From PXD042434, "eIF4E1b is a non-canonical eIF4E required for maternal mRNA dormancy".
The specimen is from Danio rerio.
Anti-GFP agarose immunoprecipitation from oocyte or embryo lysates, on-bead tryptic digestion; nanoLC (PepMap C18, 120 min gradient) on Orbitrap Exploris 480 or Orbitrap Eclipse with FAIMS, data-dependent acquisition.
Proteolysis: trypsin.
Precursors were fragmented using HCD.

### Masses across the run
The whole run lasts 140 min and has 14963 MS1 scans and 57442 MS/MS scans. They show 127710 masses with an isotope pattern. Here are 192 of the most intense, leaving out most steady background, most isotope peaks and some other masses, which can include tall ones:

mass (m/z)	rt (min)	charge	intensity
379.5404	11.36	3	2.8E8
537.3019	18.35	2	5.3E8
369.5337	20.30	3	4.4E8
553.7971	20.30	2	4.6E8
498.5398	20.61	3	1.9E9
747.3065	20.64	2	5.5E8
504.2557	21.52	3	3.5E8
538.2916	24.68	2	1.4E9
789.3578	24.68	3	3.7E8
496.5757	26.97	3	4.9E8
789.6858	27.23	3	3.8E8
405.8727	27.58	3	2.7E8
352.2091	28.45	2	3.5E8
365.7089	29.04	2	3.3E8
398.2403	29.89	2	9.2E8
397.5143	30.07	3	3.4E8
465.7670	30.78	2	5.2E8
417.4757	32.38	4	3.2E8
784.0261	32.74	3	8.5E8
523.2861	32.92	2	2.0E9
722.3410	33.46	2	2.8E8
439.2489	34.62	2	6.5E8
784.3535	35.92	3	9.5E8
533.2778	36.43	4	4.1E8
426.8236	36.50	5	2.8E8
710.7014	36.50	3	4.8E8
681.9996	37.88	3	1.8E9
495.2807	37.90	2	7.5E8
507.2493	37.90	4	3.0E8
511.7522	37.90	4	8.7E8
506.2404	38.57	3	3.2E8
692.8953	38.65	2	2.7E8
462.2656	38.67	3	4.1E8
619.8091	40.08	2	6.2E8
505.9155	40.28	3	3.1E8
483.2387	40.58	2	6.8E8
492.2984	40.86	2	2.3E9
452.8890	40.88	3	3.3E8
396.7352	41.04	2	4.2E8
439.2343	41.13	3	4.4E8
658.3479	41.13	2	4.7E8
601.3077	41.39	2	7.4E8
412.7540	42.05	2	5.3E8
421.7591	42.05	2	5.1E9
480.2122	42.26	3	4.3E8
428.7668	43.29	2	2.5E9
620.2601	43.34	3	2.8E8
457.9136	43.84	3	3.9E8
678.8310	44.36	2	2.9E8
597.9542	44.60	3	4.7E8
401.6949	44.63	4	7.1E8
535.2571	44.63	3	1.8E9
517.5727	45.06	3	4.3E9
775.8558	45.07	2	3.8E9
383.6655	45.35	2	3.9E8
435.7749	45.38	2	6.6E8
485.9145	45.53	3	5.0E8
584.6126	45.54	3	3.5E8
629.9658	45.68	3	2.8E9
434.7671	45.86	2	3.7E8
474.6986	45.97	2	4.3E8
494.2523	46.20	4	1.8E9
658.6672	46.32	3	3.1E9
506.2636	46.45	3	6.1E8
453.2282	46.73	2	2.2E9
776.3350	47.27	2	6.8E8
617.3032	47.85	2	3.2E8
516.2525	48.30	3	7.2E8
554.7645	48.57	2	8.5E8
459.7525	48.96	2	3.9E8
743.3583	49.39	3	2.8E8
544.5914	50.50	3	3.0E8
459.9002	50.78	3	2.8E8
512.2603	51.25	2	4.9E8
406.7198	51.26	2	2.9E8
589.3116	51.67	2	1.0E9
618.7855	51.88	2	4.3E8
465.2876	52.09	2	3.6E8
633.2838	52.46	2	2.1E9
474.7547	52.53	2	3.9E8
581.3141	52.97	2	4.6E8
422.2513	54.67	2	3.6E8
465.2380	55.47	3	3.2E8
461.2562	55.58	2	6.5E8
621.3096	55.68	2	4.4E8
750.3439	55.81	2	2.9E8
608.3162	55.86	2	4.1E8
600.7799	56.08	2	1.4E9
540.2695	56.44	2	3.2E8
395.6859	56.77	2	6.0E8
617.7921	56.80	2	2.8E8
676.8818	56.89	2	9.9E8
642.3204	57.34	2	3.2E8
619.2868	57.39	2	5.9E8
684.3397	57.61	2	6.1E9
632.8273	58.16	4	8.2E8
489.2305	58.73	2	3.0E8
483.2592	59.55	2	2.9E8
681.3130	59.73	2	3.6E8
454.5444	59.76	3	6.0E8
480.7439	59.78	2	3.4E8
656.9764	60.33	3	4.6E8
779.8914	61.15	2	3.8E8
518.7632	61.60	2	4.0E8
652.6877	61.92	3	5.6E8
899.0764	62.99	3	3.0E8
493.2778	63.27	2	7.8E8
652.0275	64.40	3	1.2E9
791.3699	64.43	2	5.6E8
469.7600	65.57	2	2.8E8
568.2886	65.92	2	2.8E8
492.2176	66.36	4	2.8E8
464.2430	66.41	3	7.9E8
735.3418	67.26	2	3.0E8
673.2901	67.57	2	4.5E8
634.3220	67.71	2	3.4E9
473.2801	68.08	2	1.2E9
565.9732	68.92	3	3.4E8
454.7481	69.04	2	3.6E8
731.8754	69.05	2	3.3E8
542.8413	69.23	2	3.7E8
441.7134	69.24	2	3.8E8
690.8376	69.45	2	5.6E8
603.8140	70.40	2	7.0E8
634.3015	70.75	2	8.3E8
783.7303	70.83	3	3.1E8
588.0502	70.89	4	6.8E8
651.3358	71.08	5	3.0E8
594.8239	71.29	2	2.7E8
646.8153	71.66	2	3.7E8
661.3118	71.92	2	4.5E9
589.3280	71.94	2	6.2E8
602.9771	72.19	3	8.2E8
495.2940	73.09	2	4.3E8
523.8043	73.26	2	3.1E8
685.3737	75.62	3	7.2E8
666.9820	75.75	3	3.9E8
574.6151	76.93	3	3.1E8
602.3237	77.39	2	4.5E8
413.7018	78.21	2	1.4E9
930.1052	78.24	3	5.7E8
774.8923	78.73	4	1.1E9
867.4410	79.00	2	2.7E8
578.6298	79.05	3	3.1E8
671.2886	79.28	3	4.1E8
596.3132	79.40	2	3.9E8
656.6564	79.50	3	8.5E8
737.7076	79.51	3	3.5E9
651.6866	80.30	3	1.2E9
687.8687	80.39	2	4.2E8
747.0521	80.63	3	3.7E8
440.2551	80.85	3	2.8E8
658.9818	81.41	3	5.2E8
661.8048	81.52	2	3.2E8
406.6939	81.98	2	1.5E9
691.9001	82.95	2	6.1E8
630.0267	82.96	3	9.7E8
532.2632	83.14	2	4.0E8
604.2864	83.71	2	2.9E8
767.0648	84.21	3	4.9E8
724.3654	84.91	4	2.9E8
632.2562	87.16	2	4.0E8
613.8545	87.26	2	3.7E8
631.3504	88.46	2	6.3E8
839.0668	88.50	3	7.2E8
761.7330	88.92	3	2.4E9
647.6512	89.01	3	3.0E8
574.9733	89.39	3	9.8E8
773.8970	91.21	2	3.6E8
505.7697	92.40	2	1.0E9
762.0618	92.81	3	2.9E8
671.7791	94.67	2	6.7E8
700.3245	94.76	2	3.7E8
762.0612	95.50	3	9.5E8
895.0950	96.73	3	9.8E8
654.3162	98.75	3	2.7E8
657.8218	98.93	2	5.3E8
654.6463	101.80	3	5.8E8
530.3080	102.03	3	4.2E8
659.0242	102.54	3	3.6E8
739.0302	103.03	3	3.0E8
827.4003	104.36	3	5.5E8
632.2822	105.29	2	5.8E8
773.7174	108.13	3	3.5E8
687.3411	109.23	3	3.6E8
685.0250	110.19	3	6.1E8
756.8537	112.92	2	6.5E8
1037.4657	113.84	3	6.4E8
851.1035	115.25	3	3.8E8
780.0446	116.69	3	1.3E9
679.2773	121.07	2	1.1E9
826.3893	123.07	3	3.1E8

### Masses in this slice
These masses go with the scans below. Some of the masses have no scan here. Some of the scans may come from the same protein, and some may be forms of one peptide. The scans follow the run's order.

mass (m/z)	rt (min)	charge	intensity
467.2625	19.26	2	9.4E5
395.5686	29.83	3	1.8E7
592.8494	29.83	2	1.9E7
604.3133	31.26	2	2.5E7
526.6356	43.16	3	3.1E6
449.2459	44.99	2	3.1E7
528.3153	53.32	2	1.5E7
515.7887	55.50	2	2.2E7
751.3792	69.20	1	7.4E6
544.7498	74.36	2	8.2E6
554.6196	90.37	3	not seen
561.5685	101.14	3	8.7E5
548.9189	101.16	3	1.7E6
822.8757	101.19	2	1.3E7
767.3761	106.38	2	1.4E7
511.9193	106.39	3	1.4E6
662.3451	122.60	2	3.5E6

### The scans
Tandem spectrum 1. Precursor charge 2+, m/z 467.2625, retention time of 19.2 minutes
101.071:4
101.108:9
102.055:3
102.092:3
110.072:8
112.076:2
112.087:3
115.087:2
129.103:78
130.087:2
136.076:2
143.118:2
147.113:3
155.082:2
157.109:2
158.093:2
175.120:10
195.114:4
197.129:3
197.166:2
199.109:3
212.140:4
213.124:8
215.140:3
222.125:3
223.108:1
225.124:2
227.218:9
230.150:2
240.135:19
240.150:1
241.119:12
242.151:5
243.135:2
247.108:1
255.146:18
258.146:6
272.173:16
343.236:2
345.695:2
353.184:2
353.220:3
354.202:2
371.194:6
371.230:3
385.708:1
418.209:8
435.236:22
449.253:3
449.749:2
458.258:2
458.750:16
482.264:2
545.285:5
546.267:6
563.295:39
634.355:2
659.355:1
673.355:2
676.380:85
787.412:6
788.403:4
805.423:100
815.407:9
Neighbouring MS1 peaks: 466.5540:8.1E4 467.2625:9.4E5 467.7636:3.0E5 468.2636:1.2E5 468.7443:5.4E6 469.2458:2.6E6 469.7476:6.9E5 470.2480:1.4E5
Peptide call: KEIQYPR - 99%
Labelled peaks:
101.071:4 "immonium Q"
101.108:9 "a1"
102.055:3 "immonium E"
102.092:3 "none"
110.072:8 "none"
112.076:2 "none"
112.087:3 "immonium R-NH3"
115.087:2 "none"
129.103:78 "none"
130.087:2 "none"
136.076:2 "immonium Y"
143.118:2 "none"
147.113:3 "none"
155.082:2 "none"
157.109:2 "y1-H2O"
158.093:2 "y1-NH3"
175.120:10 "y1"
195.114:4 "none"
197.129:3 "none"
197.166:2 "none"
199.109:3 "none"
212.140:4 "none"
213.124:8 "none"
215.140:3 "int EI-CO"
222.125:3 "none"
223.108:1 "none"
225.124:2 "int EI-H2O"
227.218:9 "none"
230.150:2 "a2"
240.135:19 "b2-H2O"
240.150:1 "none"
241.119:12 "b2-NH3"
242.151:5 "int IQ"
243.135:2 "int EI"
247.108:1 "none"
255.146:18 "y2-NH3"
258.146:6 "b2"
272.173:16 "y2"
343.236:2 "a3"
345.695:2 "none"
353.184:2 "int EIQ-H2O"
353.220:3 "b3-H2O"
354.202:2 "b3-NH3"
371.194:6 "int EIQ"
371.230:3 "b3"
385.708:1 "none"
418.209:8 "y3-NH3"
435.236:22 "y3"
449.253:3 "none"
449.749:2 "none"
458.258:2 "parent-H2O^2+"
458.750:16 "parent-NH3^2+"
482.264:2 "b4-NH3"
545.285:5 "y4-H2O"
546.267:6 "y4-NH3"
563.295:39 "y4"
634.355:2 "none"
659.355:1 "y5-NH3"
673.355:2 "none"
676.380:85 "y5"
787.412:6 "y6-H2O"
788.403:4 "y6-NH3"
805.423:100 "y6"
815.407:9 "none"

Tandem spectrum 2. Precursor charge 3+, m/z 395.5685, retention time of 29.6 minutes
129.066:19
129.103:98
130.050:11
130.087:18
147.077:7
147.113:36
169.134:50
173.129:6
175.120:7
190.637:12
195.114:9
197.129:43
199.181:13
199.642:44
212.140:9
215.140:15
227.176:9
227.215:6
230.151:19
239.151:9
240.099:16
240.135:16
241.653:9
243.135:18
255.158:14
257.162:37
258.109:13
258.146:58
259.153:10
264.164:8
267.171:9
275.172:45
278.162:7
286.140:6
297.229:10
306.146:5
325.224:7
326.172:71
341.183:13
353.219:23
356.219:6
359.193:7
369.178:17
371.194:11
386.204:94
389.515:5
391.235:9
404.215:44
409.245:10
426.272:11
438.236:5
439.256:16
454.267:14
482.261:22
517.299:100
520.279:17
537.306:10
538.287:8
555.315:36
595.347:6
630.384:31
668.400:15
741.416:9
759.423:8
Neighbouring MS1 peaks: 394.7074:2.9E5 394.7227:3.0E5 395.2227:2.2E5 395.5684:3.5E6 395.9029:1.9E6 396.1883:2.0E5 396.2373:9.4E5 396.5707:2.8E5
Peptide call: TKPVEIIEQK - 99%
Labelled peaks:
129.066:19 "none"
129.103:98 "y1-H2O"
130.050:11 "none"
130.087:18 "y1-NH3"
147.077:7 "none"
147.113:36 "y1"
169.134:50 "int PV-CO"
173.129:6 "none"
175.120:7 "none"
190.637:12 "none"
195.114:9 "none"
197.129:43 "int PV"
199.181:13 "int II-CO"
199.642:44 "none"
212.140:9 "b2-H2O"
215.140:15 "int EI-CO"
227.176:9 "int II"
227.215:6 "none"
230.151:19 "b2"
239.151:9 "none"
240.099:16 "int EQ-H2O"
240.135:16 "none"
241.653:9 "none"
243.135:18 "int EI"
255.158:14 "none"
257.162:37 "y2-H2O"
258.109:13 "int EQ"
258.146:58 "y2-NH3"
259.153:10 "y4^2+"
264.164:8 "none"
267.171:9 "none"
275.172:45 "y2"
278.162:7 "b5^2+"
286.140:6 "none"
297.229:10 "none"
306.146:5 "none"
325.224:7 "int KPV"
326.172:71 "int PVE"
341.183:13 "none"
353.219:23 "none"
356.219:6 "int EII"
359.193:7 "none"
369.178:17 "none"
371.194:11 "int IEQ"
386.204:94 "y3-H2O"
389.515:5 "none"
391.235:9 "none"
404.215:44 "y3"
409.245:10 "b4-NH3"
426.272:11 "b4"
438.236:5 "none"
439.256:16 "int PVEI"
454.267:14 "int KPVE"
482.261:22 "none"
517.299:100 "y4"
520.279:17 "none"
537.306:10 "b5-H2O"
538.287:8 "b5-NH3"
555.315:36 "b5"
595.347:6 "none"
630.384:31 "y5"
668.400:15 "b6"
741.416:9 "y6-H2O"
759.423:8 "y6"

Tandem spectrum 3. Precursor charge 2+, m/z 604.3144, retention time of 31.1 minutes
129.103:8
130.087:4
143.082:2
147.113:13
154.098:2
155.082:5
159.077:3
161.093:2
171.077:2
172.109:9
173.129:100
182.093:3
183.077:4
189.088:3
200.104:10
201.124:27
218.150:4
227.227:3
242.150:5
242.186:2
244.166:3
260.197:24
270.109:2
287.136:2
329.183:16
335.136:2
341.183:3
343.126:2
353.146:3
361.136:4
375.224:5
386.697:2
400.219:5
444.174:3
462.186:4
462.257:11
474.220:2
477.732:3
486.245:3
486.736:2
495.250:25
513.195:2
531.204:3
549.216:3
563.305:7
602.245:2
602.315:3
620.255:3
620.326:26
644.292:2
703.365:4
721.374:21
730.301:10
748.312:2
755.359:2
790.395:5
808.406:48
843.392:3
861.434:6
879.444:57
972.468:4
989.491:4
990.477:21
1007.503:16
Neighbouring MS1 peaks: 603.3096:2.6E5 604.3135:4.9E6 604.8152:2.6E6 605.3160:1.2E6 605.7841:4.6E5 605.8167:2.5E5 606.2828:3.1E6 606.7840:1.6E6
Peptide call: SLQASTGTSDLK - 99%
Labelled peaks:
129.103:8 "y1-H2O"
130.087:4 "y1-NH3"
143.082:2 "none"
147.113:13 "y1"
154.098:2 "none"
155.082:5 "none"
159.077:3 "int AS"
161.093:2 "int ST-CO"
171.077:2 "int ST-H2O"
172.109:9 "int QA-CO"
173.129:100 "a2"
182.093:3 "none"
183.077:4 "none"
189.088:3 "int ST"
200.104:10 "int QA"
201.124:27 "b2"
218.150:4 "none"
227.227:3 "none"
242.150:5 "int LQ"
242.186:2 "y2-H2O"
244.166:3 "none"
260.197:24 "y2"
270.109:2 "none"
287.136:2 "int QAS"
329.183:16 "b3"
335.136:2 "none"
341.183:3 "none"
343.126:2 "none"
353.146:3 "none"
361.136:4 "int GTSD"
375.224:5 "y3"
386.697:2 "none"
400.219:5 "b4"
444.174:3 "none"
462.186:4 "none"
462.257:11 "y4"
474.220:2 "none"
477.732:3 "none"
486.245:3 "none"
486.736:2 "none"
495.250:25 "y10-H2O^2+"
513.195:2 "none"
531.204:3 "none"
549.216:3 "none"
563.305:7 "y5"
602.245:2 "none"
602.315:3 "y6-H2O"
620.255:3 "none"
620.326:26 "y6"
644.292:2 "none"
703.365:4 "y7-H2O"
721.374:21 "y7"
730.301:10 "none"
748.312:2 "none"
755.359:2 "none"
790.395:5 "y8-H2O"
808.406:48 "y8"
843.392:3 "none"
861.434:6 "y9-H2O"
879.444:57 "y9"
972.468:4 "none"
989.491:4 "y10-H2O"
990.477:21 "y10-NH3"
1007.503:16 "y10"

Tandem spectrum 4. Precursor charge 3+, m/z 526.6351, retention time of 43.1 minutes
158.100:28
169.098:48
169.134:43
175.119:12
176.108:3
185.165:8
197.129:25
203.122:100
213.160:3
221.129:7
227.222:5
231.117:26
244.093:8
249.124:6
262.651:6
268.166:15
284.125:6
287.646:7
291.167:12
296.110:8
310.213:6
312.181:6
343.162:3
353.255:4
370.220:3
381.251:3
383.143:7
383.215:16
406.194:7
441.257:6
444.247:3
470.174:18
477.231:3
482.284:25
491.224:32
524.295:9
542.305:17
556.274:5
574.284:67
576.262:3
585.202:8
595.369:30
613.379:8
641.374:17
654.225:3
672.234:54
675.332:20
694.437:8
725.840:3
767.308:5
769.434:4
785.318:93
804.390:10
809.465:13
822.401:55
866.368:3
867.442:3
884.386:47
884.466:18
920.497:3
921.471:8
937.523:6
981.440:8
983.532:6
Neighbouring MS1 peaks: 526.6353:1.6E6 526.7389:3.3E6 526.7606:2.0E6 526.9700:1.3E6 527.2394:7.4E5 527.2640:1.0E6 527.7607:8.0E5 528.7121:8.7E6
Peptide call: RVNATVQDVLVAHR - 99%
Labelled peaks:
158.100:28 "none"
169.098:48 "none"
169.134:43 "none"
175.119:12 "y1"
176.108:3 "none"
185.165:8 "none"
197.129:25 "none"
203.122:100 "none"
213.160:3 "none"
221.129:7 "none"
227.222:5 "none"
231.117:26 "none"
244.093:8 "none"
249.124:6 "none"
262.651:6 "b5-H2O^2+"
268.166:15 "none"
284.125:6 "none"
287.646:7 "none"
291.167:12 "none"
296.110:8 "none"
310.213:6 "none"
312.181:6 "y2"
343.162:3 "int VQD"
353.255:4 "none"
370.220:3 "b3"
381.251:3 "none"
383.143:7 "none"
383.215:16 "y3"
406.194:7 "none"
441.257:6 "b4"
444.247:3 "none"
470.174:18 "none"
477.231:3 "none"
482.284:25 "y4"
491.224:32 "none"
524.295:9 "b5-H2O"
542.305:17 "b5"
556.274:5 "none"
574.284:67 "none"
576.262:3 "none"
585.202:8 "none"
595.369:30 "y5"
613.379:8 "a6"
641.374:17 "b6"
654.225:3 "none"
672.234:54 "none"
675.332:20 "none"
694.437:8 "y6"
725.840:3 "none"
767.308:5 "none"
769.434:4 "b7"
785.318:93 "none"
804.390:10 "none"
809.465:13 "y7"
822.401:55 "none"
866.368:3 "none"
867.442:3 "b8-NH3"
884.386:47 "none"
884.466:18 "b8"
920.497:3 "y8-NH3"
921.471:8 "none"
937.523:6 "y8"
981.440:8 "none"
983.532:6 "b9"
Probably co-isolated: MVFTPADGSK, 2+, precursor 526.76. Ions: 231.117 [b2], 291.167 [y3], 406.194 [y4], 477.231 [y5], 574.284 [y6], 675.332 [y7], 822.401 [y8], 921.471 [y9]

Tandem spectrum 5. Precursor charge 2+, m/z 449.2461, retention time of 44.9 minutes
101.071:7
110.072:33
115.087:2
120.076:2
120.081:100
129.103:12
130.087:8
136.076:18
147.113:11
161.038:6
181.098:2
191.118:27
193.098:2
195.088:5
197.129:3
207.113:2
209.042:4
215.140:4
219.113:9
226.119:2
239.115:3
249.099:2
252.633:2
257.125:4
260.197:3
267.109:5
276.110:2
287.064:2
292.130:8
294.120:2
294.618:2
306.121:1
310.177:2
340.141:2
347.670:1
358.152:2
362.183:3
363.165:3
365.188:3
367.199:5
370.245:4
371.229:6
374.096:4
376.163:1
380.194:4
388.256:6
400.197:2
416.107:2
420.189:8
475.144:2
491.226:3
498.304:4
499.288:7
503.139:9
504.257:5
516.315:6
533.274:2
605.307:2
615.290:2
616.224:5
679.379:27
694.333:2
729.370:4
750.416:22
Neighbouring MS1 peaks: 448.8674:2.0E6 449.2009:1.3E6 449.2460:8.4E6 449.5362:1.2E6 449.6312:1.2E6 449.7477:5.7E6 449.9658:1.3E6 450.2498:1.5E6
Peptide call: FAYQQLK - 98%
Labelled peaks:
101.071:7 "immonium Q"
110.072:33 "none"
115.087:2 "none"
120.076:2 "none"
120.081:100 "immonium F"
129.103:12 "y1-H2O"
130.087:8 "y1-NH3"
136.076:18 "immonium Y"
147.113:11 "y1"
161.038:6 "none"
181.098:2 "none"
191.118:27 "a2"
193.098:2 "none"
195.088:5 "none"
197.129:3 "none"
207.113:2 "none"
209.042:4 "none"
215.140:4 "none"
219.113:9 "b2"
226.119:2 "none"
239.115:3 "none"
249.099:2 "none"
252.633:2 "none"
257.125:4 "int QQ"
260.197:3 "y2"
267.109:5 "none"
276.110:2 "none"
287.064:2 "none"
292.130:8 "int YQ"
294.120:2 "none"
294.618:2 "none"
306.121:1 "none"
310.177:2 "none"
340.141:2 "none"
347.670:1 "none"
358.152:2 "none"
362.183:3 "none"
363.165:3 "int AYQ"
365.188:3 "none"
367.199:5 "y6-NH3^2+"
370.245:4 "y3-H2O"
371.229:6 "y3-NH3"
374.096:4 "none"
376.163:1 "none"
380.194:4 "none"
388.256:6 "y3"
400.197:2 "none"
416.107:2 "none"
420.189:8 "int YQQ"
475.144:2 "none"
491.226:3 "int AYQQ"
498.304:4 "y4-H2O"
499.288:7 "y4-NH3"
503.139:9 "none"
504.257:5 "none"
516.315:6 "y4"
533.274:2 "int YQQL"
605.307:2 "none"
615.290:2 "none"
616.224:5 "none"
679.379:27 "y5"
694.333:2 "none"
729.370:4 "none"
750.416:22 "y6"

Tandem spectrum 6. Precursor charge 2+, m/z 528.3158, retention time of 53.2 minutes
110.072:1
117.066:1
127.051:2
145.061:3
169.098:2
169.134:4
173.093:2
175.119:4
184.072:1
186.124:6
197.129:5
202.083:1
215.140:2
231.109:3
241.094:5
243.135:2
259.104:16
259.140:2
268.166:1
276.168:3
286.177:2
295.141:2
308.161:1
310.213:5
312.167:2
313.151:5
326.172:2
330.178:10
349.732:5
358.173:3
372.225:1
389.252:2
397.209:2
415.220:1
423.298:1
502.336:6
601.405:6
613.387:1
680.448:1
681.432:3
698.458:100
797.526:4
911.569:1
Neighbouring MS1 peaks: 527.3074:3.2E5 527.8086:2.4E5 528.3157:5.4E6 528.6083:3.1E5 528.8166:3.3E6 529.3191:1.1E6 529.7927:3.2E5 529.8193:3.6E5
Peptide call: GSNVPVLITR - 99%
Labelled peaks:
110.072:1 "none"
117.066:1 "a2"
127.051:2 "b2-H2O"
145.061:3 "b2"
169.098:2 "none"
169.134:4 "int VP-CO"
173.093:2 "none"
175.119:4 "y1"
184.072:1 "int SN-H2O"
186.124:6 "none"
197.129:5 "int VP"
202.083:1 "int SN"
215.140:2 "int IT"
231.109:3 "a3"
241.094:5 "b3-H2O"
243.135:2 "none"
259.104:16 "b3"
259.140:2 "y2-NH3"
268.166:1 "none"
276.168:3 "y2"
286.177:2 "none"
295.141:2 "none"
308.161:1 "none"
310.213:5 "int PVL"
312.167:2 "none"
313.151:5 "none"
326.172:2 "none"
330.178:10 "a4"
349.732:5 "y6^2+"
358.173:3 "b4"
372.225:1 "y3-NH3"
389.252:2 "y3"
397.209:2 "none"
415.220:1 "none"
423.298:1 "int PVLI"
502.336:6 "y4"
601.405:6 "y5"
613.387:1 "none"
680.448:1 "y6-H2O"
681.432:3 "y6-NH3"
698.458:100 "y6"
797.526:4 "y7"
911.569:1 "y8"

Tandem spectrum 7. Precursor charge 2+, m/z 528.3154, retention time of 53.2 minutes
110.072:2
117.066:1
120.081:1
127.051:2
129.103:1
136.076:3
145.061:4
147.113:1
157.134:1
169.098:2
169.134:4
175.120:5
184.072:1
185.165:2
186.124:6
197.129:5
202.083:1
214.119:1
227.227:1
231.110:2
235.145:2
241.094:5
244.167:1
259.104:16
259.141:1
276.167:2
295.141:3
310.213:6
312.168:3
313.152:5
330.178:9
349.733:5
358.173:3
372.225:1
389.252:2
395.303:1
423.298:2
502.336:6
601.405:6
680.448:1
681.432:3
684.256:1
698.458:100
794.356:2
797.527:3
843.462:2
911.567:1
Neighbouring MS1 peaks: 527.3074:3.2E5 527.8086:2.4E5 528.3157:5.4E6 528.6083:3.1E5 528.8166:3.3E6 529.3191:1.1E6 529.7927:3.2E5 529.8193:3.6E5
The same precursor as scan 6 and at about the same time. The peaks in common include scan 6's y2, y3, y4, y5, y6, y6^2+, y7 and y8.
Peptide call: GSNVPVLITR - 99%
Labelled peaks:
110.072:2 "none"
117.066:1 "a2"
120.081:1 "none"
127.051:2 "b2-H2O"
129.103:1 "none"
136.076:3 "none"
145.061:4 "b2"
147.113:1 "none"
157.134:1 "none"
169.098:2 "none"
169.134:4 "int VP-CO"
175.120:5 "y1"
184.072:1 "int SN-H2O"
185.165:2 "none"
186.124:6 "int NV-CO"
197.129:5 "int VP"
202.083:1 "int SN"
214.119:1 "int NV"
227.227:1 "none"
231.110:2 "a3"
235.145:2 "none"
241.094:5 "b3-H2O"
244.167:1 "none"
259.104:16 "b3"
259.141:1 "y2-NH3"
276.167:2 "y2"
295.141:3 "none"
310.213:6 "int PVL"
312.168:3 "none"
313.152:5 "none"
330.178:9 "a4"
349.733:5 "y6^2+"
358.173:3 "b4"
372.225:1 "y3-NH3"
389.252:2 "y3"
395.303:1 "none"
423.298:2 "int PVLI"
502.336:6 "y4"
601.405:6 "y5"
680.448:1 "y6-H2O"
681.432:3 "y6-NH3"
684.256:1 "none"
698.458:100 "y6"
794.356:2 "none"
797.527:3 "y7"
843.462:2 "none"
911.567:1 "y8"

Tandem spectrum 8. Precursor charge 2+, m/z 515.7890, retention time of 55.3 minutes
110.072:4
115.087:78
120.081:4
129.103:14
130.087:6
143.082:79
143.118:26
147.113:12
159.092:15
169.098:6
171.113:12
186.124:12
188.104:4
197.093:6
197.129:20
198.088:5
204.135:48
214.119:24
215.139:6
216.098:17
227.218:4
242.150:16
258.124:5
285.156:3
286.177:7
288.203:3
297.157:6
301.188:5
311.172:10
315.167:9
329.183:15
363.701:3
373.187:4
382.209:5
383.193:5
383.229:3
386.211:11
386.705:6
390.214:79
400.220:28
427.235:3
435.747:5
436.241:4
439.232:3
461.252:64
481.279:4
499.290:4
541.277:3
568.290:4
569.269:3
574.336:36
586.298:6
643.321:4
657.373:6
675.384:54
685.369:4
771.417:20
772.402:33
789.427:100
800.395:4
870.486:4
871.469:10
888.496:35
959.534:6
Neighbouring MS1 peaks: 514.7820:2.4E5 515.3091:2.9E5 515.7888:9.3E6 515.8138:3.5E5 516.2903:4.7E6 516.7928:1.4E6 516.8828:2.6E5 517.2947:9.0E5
Peptide call: AAVNTLAWGK - 99%
Labelled peaks:
110.072:4 "none"
115.087:78 "a2"
120.081:4 "none"
129.103:14 "y1-H2O"
130.087:6 "y1-NH3"
143.082:79 "b2"
143.118:26 "int AV-CO"
147.113:12 "y1"
159.092:15 "immonium W"
169.098:6 "none"
171.113:12 "int AV"
186.124:12 "y2-H2O"
188.104:4 "int NT-CO"
197.093:6 "none"
197.129:20 "int TL-H2O"
198.088:5 "int NT-H2O"
204.135:48 "y2"
214.119:24 "int VN"
215.139:6 "int TL"
216.098:17 "int NT"
227.218:4 "none"
242.150:16 "b3"
258.124:5 "int AW"
285.156:3 "int AVN"
286.177:7 "int TLA"
288.203:3 "none"
297.157:6 "int VNT-H2O"
301.188:5 "none"
311.172:10 "int NTL-H2O"
315.167:9 "int VNT"
329.183:15 "int NTL"
363.701:3 "none"
373.187:4 "y3-NH3"
382.209:5 "none"
383.193:5 "none"
383.229:3 "none"
386.211:11 "y7-H2O^2+"
386.705:6 "y7-NH3^2+"
390.214:79 "y3"
400.220:28 "int NTLA"
427.235:3 "none"
435.747:5 "y8-H2O^2+"
436.241:4 "y8-NH3^2+"
439.232:3 "b5-H2O"
461.252:64 "y4"
481.279:4 "none"
499.290:4 "none"
541.277:3 "none"
568.290:4 "none"
569.269:3 "none"
574.336:36 "y5"
586.298:6 "none"
643.321:4 "none"
657.373:6 "y6-H2O"
675.384:54 "y6"
685.369:4 "none"
771.417:20 "y7-H2O"
772.402:33 "y7-NH3"
789.427:100 "y7"
800.395:4 "none"
870.486:4 "y8-H2O"
871.469:10 "y8-NH3"
888.496:35 "y8"
959.534:6 "y9"

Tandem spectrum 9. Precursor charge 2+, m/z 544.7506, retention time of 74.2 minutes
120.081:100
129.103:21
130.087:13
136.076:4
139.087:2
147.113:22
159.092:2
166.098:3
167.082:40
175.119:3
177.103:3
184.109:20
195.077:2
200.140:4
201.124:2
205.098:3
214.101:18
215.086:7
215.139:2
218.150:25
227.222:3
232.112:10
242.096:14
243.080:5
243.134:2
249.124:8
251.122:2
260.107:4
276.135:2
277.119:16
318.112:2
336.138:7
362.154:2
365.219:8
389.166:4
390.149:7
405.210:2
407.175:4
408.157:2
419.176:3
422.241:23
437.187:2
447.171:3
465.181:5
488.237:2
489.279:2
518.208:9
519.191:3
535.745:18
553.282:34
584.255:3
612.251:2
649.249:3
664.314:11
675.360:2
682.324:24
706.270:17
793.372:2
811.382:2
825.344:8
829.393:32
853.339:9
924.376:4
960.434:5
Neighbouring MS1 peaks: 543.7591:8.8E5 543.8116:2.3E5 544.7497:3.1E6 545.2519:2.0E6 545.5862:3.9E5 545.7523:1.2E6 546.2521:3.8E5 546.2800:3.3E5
Peptide call: QMFEMGFAK - 99%
Labelled peaks:
120.081:100 "immonium F"
129.103:21 "y1-H2O"
130.087:13 "y1-NH3"
136.076:4 "none"
139.087:2 "none"
147.113:22 "y1"
159.092:2 "none"
166.098:3 "none"
167.082:40 "none"
175.119:3 "none"
177.103:3 "int GF-CO"
184.109:20 "none"
195.077:2 "none"
200.140:4 "y2-H2O"
201.124:2 "y2-NH3"
205.098:3 "int GF"
214.101:18 "none"
215.086:7 "none"
215.139:2 "none"
218.150:25 "y2"
227.222:3 "none"
232.112:10 "a2"
242.096:14 "b2-H2O"
243.080:5 "b2-NH3"
243.134:2 "none"
249.124:8 "int FE-CO"
251.122:2 "none"
260.107:4 "b2"
276.135:2 "int GFA"
277.119:16 "int FE"
318.112:2 "int EMG"
336.138:7 "int MGF"
362.154:2 "none"
365.219:8 "y3"
389.166:4 "b3-H2O"
390.149:7 "b3-NH3"
405.210:2 "y4-NH3"
407.175:4 "b3"
408.157:2 "int MFE"
419.176:3 "none"
422.241:23 "y4"
437.187:2 "none"
447.171:3 "none"
465.181:5 "int FEMG"
488.237:2 "none"
489.279:2 "none"
518.208:9 "b4-H2O"
519.191:3 "b4-NH3"
535.745:18 "parent-H2O^2+"
553.282:34 "y5"
584.255:3 "none"
612.251:2 "none"
649.249:3 "b5-H2O"
664.314:11 "y6-H2O"
675.360:2 "none"
682.324:24 "y6"
706.270:17 "b6-H2O"
793.372:2 "none"
811.382:2 "y7-H2O"
825.344:8 "none"
829.393:32 "y7"
853.339:9 "b7-H2O"
924.376:4 "b8-H2O"
960.434:5 "y8"

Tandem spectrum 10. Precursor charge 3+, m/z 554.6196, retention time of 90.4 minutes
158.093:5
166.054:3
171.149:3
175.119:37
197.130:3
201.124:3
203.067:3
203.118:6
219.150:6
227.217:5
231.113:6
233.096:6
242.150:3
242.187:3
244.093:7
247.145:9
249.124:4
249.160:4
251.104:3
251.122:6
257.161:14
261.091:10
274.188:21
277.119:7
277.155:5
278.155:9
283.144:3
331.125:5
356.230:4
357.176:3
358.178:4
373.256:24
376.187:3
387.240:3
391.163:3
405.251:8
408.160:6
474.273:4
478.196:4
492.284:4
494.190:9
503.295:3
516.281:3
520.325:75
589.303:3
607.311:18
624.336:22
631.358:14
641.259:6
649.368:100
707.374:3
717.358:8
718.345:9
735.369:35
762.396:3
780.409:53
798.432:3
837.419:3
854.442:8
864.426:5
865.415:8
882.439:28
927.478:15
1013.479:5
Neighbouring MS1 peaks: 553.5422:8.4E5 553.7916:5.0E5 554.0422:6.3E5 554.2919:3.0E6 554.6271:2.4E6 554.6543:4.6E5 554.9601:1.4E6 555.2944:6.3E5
Peptide call: KLYSDQFMEFVVR - 99%
Labelled peaks:
158.093:5 "y1-NH3"
166.054:3 "none"
171.149:3 "none"
175.119:37 "y1"
197.130:3 "none"
201.124:3 "none"
203.067:3 "int SD"
203.118:6 "none"
219.150:6 "int FV-CO"
227.217:5 "none"
231.113:6 "none"
233.096:6 "int ME-CO"
242.150:3 "none"
242.187:3 "b2"
244.093:7 "int DQ"
247.145:9 "int FV"
249.124:4 "int EF-CO"
249.160:4 "int LY-CO"
251.104:3 "int YS"
251.122:6 "none"
257.161:14 "y2-NH3"
261.091:10 "int ME"
274.188:21 "y2"
277.119:7 "int EF"
277.155:5 "int LY"
278.155:9 "none"
283.144:3 "none"
331.125:5 "int SDQ"
356.230:4 "y3-NH3"
357.176:3 "none"
358.178:4 "int EFV-H2O"
373.256:24 "y3"
376.187:3 "int EFV"
387.240:3 "b3-H2O"
391.163:3 "int DQF"
405.251:8 "b3"
408.160:6 "int FME"
474.273:4 "b4-H2O"
478.196:4 "int SDQF"
492.284:4 "b4"
494.190:9 "int YSDQ"
503.295:3 "y4-NH3"
516.281:3 "none"
520.325:75 "y4"
589.303:3 "b5-H2O"
607.311:18 "b5"
624.336:22 "none"
631.358:14 "y5-H2O"
641.259:6 "none"
649.368:100 "y5"
707.374:3 "a6"
717.358:8 "b6-H2O"
718.345:9 "b6-NH3"
735.369:35 "b6"
762.396:3 "y6-H2O"
780.409:53 "y6"
798.432:3 "none"
837.419:3 "none"
854.442:8 "a7"
864.426:5 "b7-H2O"
865.415:8 "b7-NH3"
882.439:28 "b7"
927.478:15 "y7"
1013.479:5 "b8"

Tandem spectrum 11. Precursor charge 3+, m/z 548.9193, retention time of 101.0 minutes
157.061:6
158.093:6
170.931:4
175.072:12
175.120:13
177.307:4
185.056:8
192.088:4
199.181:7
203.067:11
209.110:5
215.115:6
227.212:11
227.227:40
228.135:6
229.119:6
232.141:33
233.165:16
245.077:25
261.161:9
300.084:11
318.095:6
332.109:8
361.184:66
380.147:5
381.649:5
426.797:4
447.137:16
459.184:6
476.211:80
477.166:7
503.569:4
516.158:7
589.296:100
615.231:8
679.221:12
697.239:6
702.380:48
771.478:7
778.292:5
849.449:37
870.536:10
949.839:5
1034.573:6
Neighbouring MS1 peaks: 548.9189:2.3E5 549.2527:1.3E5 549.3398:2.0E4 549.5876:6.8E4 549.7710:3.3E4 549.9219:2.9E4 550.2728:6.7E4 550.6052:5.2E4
Peptide call: DSDEYSVFLIDEGR - 99%
Labelled peaks:
157.061:6 "none"
158.093:6 "y1-NH3"
170.931:4 "none"
175.072:12 "a2"
175.120:13 "y1"
177.307:4 "none"
185.056:8 "b2-H2O"
192.088:4 "none"
199.181:7 "none"
203.067:11 "b2"
209.110:5 "none"
215.115:6 "y2-NH3"
227.212:11 "none"
227.227:40 "none"
228.135:6 "none"
229.119:6 "int ID"
232.141:33 "y2"
233.165:16 "int FL-CO"
245.077:25 "int DE"
261.161:9 "int FL"
300.084:11 "b3-H2O"
318.095:6 "b3"
332.109:8 "int SDE"
361.184:66 "y3"
380.147:5 "int EYS"
381.649:5 "none"
426.797:4 "none"
447.137:16 "b4"
459.184:6 "y4-NH3"
476.211:80 "y4"
477.166:7 "none"
503.569:4 "none"
516.158:7 "none"
589.296:100 "y5"
615.231:8 "none"
679.221:12 "b6-H2O"
697.239:6 "b6"
702.380:48 "y6"
771.478:7 "none"
778.292:5 "b7-H2O"
849.449:37 "y7"
870.536:10 "none"
949.839:5 "none"
1034.573:6 "none"

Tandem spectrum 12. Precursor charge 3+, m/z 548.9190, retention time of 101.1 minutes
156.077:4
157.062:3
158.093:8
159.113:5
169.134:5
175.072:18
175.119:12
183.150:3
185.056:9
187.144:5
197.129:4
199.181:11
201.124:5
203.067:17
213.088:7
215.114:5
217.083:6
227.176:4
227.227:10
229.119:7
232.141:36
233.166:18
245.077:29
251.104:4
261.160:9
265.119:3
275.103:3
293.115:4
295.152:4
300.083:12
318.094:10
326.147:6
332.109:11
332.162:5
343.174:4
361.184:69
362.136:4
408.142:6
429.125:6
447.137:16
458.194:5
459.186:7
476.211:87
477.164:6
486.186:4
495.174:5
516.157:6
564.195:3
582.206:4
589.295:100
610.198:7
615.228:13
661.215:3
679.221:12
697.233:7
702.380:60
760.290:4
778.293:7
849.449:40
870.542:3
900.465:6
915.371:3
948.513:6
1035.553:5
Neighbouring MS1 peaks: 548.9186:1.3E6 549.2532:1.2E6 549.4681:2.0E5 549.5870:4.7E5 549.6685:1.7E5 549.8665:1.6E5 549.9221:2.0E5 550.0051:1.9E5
Same precursor as scan 11 and at about the same time. Recurring here: scan 11's b6, y1, y2, y3, y4, y5, y6 and y7.
Peptide call: DSDEYSVFLIDEGR - 99%
Labelled peaks:
156.077:4 "none"
157.062:3 "none"
158.093:8 "y1-NH3"
159.113:5 "none"
169.134:5 "none"
175.072:18 "a2"
175.119:12 "y1"
183.150:3 "none"
185.056:9 "b2-H2O"
187.144:5 "none"
197.129:4 "none"
199.181:11 "int LI-CO"
201.124:5 "int ID-CO"
203.067:17 "b2"
213.088:7 "none"
215.114:5 "y2-NH3"
217.083:6 "int DE-CO"
227.176:4 "int LI"
227.227:10 "none"
229.119:7 "int ID"
232.141:36 "y2"
233.166:18 "int FL-CO"
245.077:29 "int DE"
251.104:4 "int YS"
261.160:9 "int FL"
265.119:3 "int EY-CO"
275.103:3 "int EY-H2O"
293.115:4 "int EY"
295.152:4 "y5^2+"
300.083:12 "b3-H2O"
318.094:10 "b3"
326.147:6 "none"
332.109:11 "int SDE"
332.162:5 "none"
343.174:4 "y3-H2O"
361.184:69 "y3"
362.136:4 "none"
408.142:6 "int DEY"
429.125:6 "b4-H2O"
447.137:16 "b4"
458.194:5 "none"
459.186:7 "y4-NH3"
476.211:87 "y4"
477.164:6 "none"
486.186:4 "none"
495.174:5 "int SDEY"
516.157:6 "none"
564.195:3 "none"
582.206:4 "a5"
589.295:100 "y5"
610.198:7 "b5"
615.228:13 "none"
661.215:3 "none"
679.221:12 "b6-H2O"
697.233:7 "b6"
702.380:60 "y6"
760.290:4 "none"
778.293:7 "b7-H2O"
849.449:40 "y7"
870.542:3 "none"
900.465:6 "none"
915.371:3 "none"
948.513:6 "y8"
1035.553:5 "y9"

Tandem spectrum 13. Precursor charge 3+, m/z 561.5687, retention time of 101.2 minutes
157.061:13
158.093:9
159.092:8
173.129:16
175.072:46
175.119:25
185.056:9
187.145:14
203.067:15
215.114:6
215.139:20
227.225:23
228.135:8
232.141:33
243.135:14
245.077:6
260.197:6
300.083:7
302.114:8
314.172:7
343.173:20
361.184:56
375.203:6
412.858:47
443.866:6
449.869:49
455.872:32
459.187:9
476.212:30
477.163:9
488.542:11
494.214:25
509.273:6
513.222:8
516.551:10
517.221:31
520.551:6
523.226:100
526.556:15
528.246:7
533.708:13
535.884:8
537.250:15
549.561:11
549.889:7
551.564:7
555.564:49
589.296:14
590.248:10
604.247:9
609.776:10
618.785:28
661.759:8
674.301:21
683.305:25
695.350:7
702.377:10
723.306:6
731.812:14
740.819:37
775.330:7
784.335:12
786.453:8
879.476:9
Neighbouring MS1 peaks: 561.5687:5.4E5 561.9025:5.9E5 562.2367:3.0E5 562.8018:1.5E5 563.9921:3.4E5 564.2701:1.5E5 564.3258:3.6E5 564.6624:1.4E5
Peptide call: unknown

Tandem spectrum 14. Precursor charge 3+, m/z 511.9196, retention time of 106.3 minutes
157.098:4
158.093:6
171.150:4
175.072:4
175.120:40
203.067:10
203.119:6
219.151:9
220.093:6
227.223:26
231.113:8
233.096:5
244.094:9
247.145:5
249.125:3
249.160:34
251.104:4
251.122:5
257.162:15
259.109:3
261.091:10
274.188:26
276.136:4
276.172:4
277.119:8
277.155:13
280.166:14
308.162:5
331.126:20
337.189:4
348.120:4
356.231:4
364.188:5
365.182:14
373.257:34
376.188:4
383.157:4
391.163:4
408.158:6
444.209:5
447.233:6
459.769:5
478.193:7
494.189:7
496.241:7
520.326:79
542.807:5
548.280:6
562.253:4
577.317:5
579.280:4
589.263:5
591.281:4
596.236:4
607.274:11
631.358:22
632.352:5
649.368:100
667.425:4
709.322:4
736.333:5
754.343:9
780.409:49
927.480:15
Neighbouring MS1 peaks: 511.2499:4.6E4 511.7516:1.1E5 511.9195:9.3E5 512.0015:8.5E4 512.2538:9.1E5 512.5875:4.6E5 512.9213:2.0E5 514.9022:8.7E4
Against scan 10, this peptide measures about 128.10 Da lighter. The peaks in common include that scan's y1, y2, y3, y4, y5, y6 and y7. Moved by the same mass: that scan's b3 to 277.155 (b2 here), b4 to 364.188 (b3 here), b6 to 607.274 (b5 here), b7 to 754.343 (b6 here).
Peptide call: LYSDQFMEFVVR - 99%
Labelled peaks:
157.098:4 "none"
158.093:6 "y1-NH3"
171.150:4 "none"
175.072:4 "int SD-CO"
175.120:40 "y1"
203.067:10 "int SD"
203.119:6 "none"
219.151:9 "int FV-CO"
220.093:6 "none"
227.223:26 "none"
231.113:8 "none"
233.096:5 "int ME-CO"
244.094:9 "int DQ"
247.145:5 "int FV"
249.125:3 "int EF-CO"
249.160:34 "a2"
251.104:4 "int YS"
251.122:5 "none"
257.162:15 "y2-NH3"
259.109:3 "int EF-H2O"
261.091:10 "int ME"
274.188:26 "y2"
276.136:4 "int QF"
276.172:4 "none"
277.119:8 "int EF"
277.155:13 "b2"
280.166:14 "none"
308.162:5 "none"
331.126:20 "int SDQ"
337.189:4 "none"
348.120:4 "none"
356.231:4 "y3-NH3"
364.188:5 "b3"
365.182:14 "none"
373.257:34 "y3"
376.188:4 "int EFV"
383.157:4 "none"
391.163:4 "int DQF"
408.158:6 "int FME"
444.209:5 "none"
447.233:6 "none"
459.769:5 "none"
478.193:7 "int SDQF"
494.189:7 "int YSDQ"
496.241:7 "none"
520.326:79 "y4"
542.807:5 "none"
548.280:6 "none"
562.253:4 "none"
577.317:5 "none"
579.280:4 "a5"
589.263:5 "b5-H2O"
591.281:4 "none"
596.236:4 "none"
607.274:11 "b5"
631.358:22 "y5-H2O"
632.352:5 "none"
649.368:100 "y5"
667.425:4 "none"
709.322:4 "none"
736.333:5 "b6-H2O"
754.343:9 "b6"
780.409:49 "y6"
927.480:15 "y7"

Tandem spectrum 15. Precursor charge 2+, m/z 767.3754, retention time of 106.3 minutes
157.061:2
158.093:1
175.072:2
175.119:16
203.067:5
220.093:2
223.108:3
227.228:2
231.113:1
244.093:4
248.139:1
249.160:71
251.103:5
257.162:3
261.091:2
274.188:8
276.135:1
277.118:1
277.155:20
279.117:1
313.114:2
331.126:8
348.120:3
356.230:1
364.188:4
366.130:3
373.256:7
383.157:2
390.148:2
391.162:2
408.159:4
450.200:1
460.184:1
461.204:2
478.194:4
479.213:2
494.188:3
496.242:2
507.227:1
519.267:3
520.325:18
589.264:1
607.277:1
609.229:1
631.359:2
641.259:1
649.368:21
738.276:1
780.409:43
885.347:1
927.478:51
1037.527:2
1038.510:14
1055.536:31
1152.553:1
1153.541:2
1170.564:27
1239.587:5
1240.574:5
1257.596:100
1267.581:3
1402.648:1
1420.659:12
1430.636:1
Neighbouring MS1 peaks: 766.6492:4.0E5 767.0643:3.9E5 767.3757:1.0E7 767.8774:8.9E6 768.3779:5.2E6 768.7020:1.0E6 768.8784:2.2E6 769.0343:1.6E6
The same neutral mass as scan 14, in a different charge state and at about the same time. Recurring here: that scan's b5, y1, y2, y3, y4, y5, y6 and y7.
Peptide call: LYSDQFMEFVVR - 99%
Labelled peaks:
157.061:2 "none"
158.093:1 "y1-NH3"
175.072:2 "int SD-CO"
175.119:16 "y1"
203.067:5 "int SD"
220.093:2 "none"
223.108:3 "int YS-CO"
227.228:2 "none"
231.113:1 "none"
244.093:4 "int DQ"
248.139:1 "int QF-CO"
249.160:71 "a2"
251.103:5 "int YS"
257.162:3 "y2-NH3"
261.091:2 "int ME"
274.188:8 "y2"
276.135:1 "int QF"
277.118:1 "int EF"
277.155:20 "b2"
279.117:1 "int FM"
313.114:2 "int SDQ-H2O"
331.126:8 "int SDQ"
348.120:3 "int YSD-H2O"
356.230:1 "y3-NH3"
364.188:4 "b3"
366.130:3 "int YSD"
373.256:7 "y3"
383.157:2 "none"
390.148:2 "int FME-H2O"
391.162:2 "int DQF"
408.159:4 "int FME"
450.200:1 "none"
460.184:1 "none"
461.204:2 "b4-H2O"
478.194:4 "int SDQF"
479.213:2 "b4"
494.188:3 "int YSDQ"
496.242:2 "none"
507.227:1 "int MEFV"
519.267:3 "y8-H2O^2+"
520.325:18 "y4"
589.264:1 "b5-H2O"
607.277:1 "b5"
609.229:1 "none"
631.359:2 "y5-H2O"
641.259:1 "none"
649.368:21 "y5"
738.276:1 "none"
780.409:43 "y6"
885.347:1 "none"
927.478:51 "y7"
1037.527:2 "y8-H2O"
1038.510:14 "y8-NH3"
1055.536:31 "y8"
1152.553:1 "y9-H2O"
1153.541:2 "y9-NH3"
1170.564:27 "y9"
1239.587:5 "y10-H2O"
1240.574:5 "y10-NH3"
1257.596:100 "y10"
1267.581:3 "none"
1402.648:1 "y11-H2O"
1420.659:12 "y11"
1430.636:1 "none"

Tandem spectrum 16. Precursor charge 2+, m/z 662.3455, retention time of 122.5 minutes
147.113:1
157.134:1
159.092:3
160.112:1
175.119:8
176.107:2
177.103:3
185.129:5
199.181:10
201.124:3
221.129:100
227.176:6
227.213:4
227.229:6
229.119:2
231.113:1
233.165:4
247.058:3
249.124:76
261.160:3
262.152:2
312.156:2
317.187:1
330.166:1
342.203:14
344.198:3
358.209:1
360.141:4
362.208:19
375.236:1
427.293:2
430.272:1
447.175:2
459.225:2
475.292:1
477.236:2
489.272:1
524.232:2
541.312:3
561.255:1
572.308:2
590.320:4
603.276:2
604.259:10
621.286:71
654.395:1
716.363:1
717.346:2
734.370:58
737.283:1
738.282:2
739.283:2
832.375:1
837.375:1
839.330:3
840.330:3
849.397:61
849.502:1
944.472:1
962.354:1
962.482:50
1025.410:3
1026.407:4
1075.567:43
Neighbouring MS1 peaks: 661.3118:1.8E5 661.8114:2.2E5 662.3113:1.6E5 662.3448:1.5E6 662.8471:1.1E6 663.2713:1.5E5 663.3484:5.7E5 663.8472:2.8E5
Peptide call: TFLLDIPC[+45.9877]LSR - 90%
Labelled peaks:
147.113:1 "none"
157.134:1 "none"
159.092:3 "none"
160.112:1 "none"
175.119:8 "y1"
176.107:2 "none"
177.103:3 "none"
185.129:5 "none"
199.181:10 "int LL-CO"
201.124:3 "int LS"
221.129:100 "a2"
227.176:6 "int LL"
227.213:4 "none"
227.229:6 "none"
229.119:2 "int LD"
231.113:1 "b2-H2O"
233.165:4 "int FL-CO"
247.058:3 "int PC[+45.9877]"
249.124:76 "b2"
261.160:3 "int FL"
262.152:2 "y2"
312.156:2 "none"
317.187:1 "none"
330.166:1 "none"
342.203:14 "int LLD"
344.198:3 "b3-H2O"
358.209:1 "y3-NH3"
360.141:4 "int IPC[+45.9877]"
362.208:19 "b3"
375.236:1 "y3"
427.293:2 "none"
430.272:1 "none"
447.175:2 "int PC[+45.9877]LS"
459.225:2 "none"
475.292:1 "b4"
477.236:2 "none"
489.272:1 "int FLLD"
524.232:2 "y4"
541.312:3 "none"
561.255:1 "none"
572.308:2 "b5-H2O"
590.320:4 "b5"
603.276:2 "y5-H2O"
604.259:10 "y5-NH3"
621.286:71 "y5"
654.395:1 "none"
716.363:1 "y6-H2O"
717.346:2 "y6-NH3"
734.370:58 "y6"
737.283:1 "none"
738.282:2 "none"
739.283:2 "none"
832.375:1 "y7-NH3"
837.375:1 "none"
839.330:3 "none"
840.330:3 "none"
849.397:61 "y7"
849.502:1 "none"
944.472:1 "y8-H2O"
962.354:1 "none"
962.482:50 "y8"
1025.410:3 "none"
1026.407:4 "none"
1075.567:43 "y9"

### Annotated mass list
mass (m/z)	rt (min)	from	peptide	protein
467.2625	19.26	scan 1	KEIQYPR	tdrd6
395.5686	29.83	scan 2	TKPVEIIEQK	tdrd6
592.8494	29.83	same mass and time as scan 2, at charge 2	TKPVEIIEQK	tdrd6
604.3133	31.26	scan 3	SLQASTGTSDLK	tdrd6
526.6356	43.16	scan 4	RVNATVQDVLVAHR	tdrd6
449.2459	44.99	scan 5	FAYQQLK	tdrd6
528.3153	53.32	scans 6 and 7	GSNVPVLITR	tdrd6
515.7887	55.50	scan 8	AAVNTLAWGK	tdrd6
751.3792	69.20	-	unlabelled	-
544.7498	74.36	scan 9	QMFEMGFAK	tdrd6
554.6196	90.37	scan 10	KLYSDQFMEFVVR	tdrd6
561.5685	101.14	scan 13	unlabelled	-
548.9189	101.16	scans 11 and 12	DSDEYSVFLIDEGR	tdrd6
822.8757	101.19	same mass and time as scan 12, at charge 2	DSDEYSVFLIDEGR	tdrd6
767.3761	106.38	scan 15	LYSDQFMEFVVR	tdrd6
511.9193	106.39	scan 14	LYSDQFMEFVVR	tdrd6
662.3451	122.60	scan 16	TFLLDIPC[+45.9877]LSR	tdrd6

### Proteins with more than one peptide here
- Scans 1, 2, 3, 4, 5, 6, 7, 8, 9, 10, 11, 12, 14, 15 and 16: 12 peptides of Tudor domain-containing 6 (tdrd6, F1R237). These scans cover residues 11-20, 42-55, 86-99, 103-112, 154-212 and 219-228 of its 2117 residues.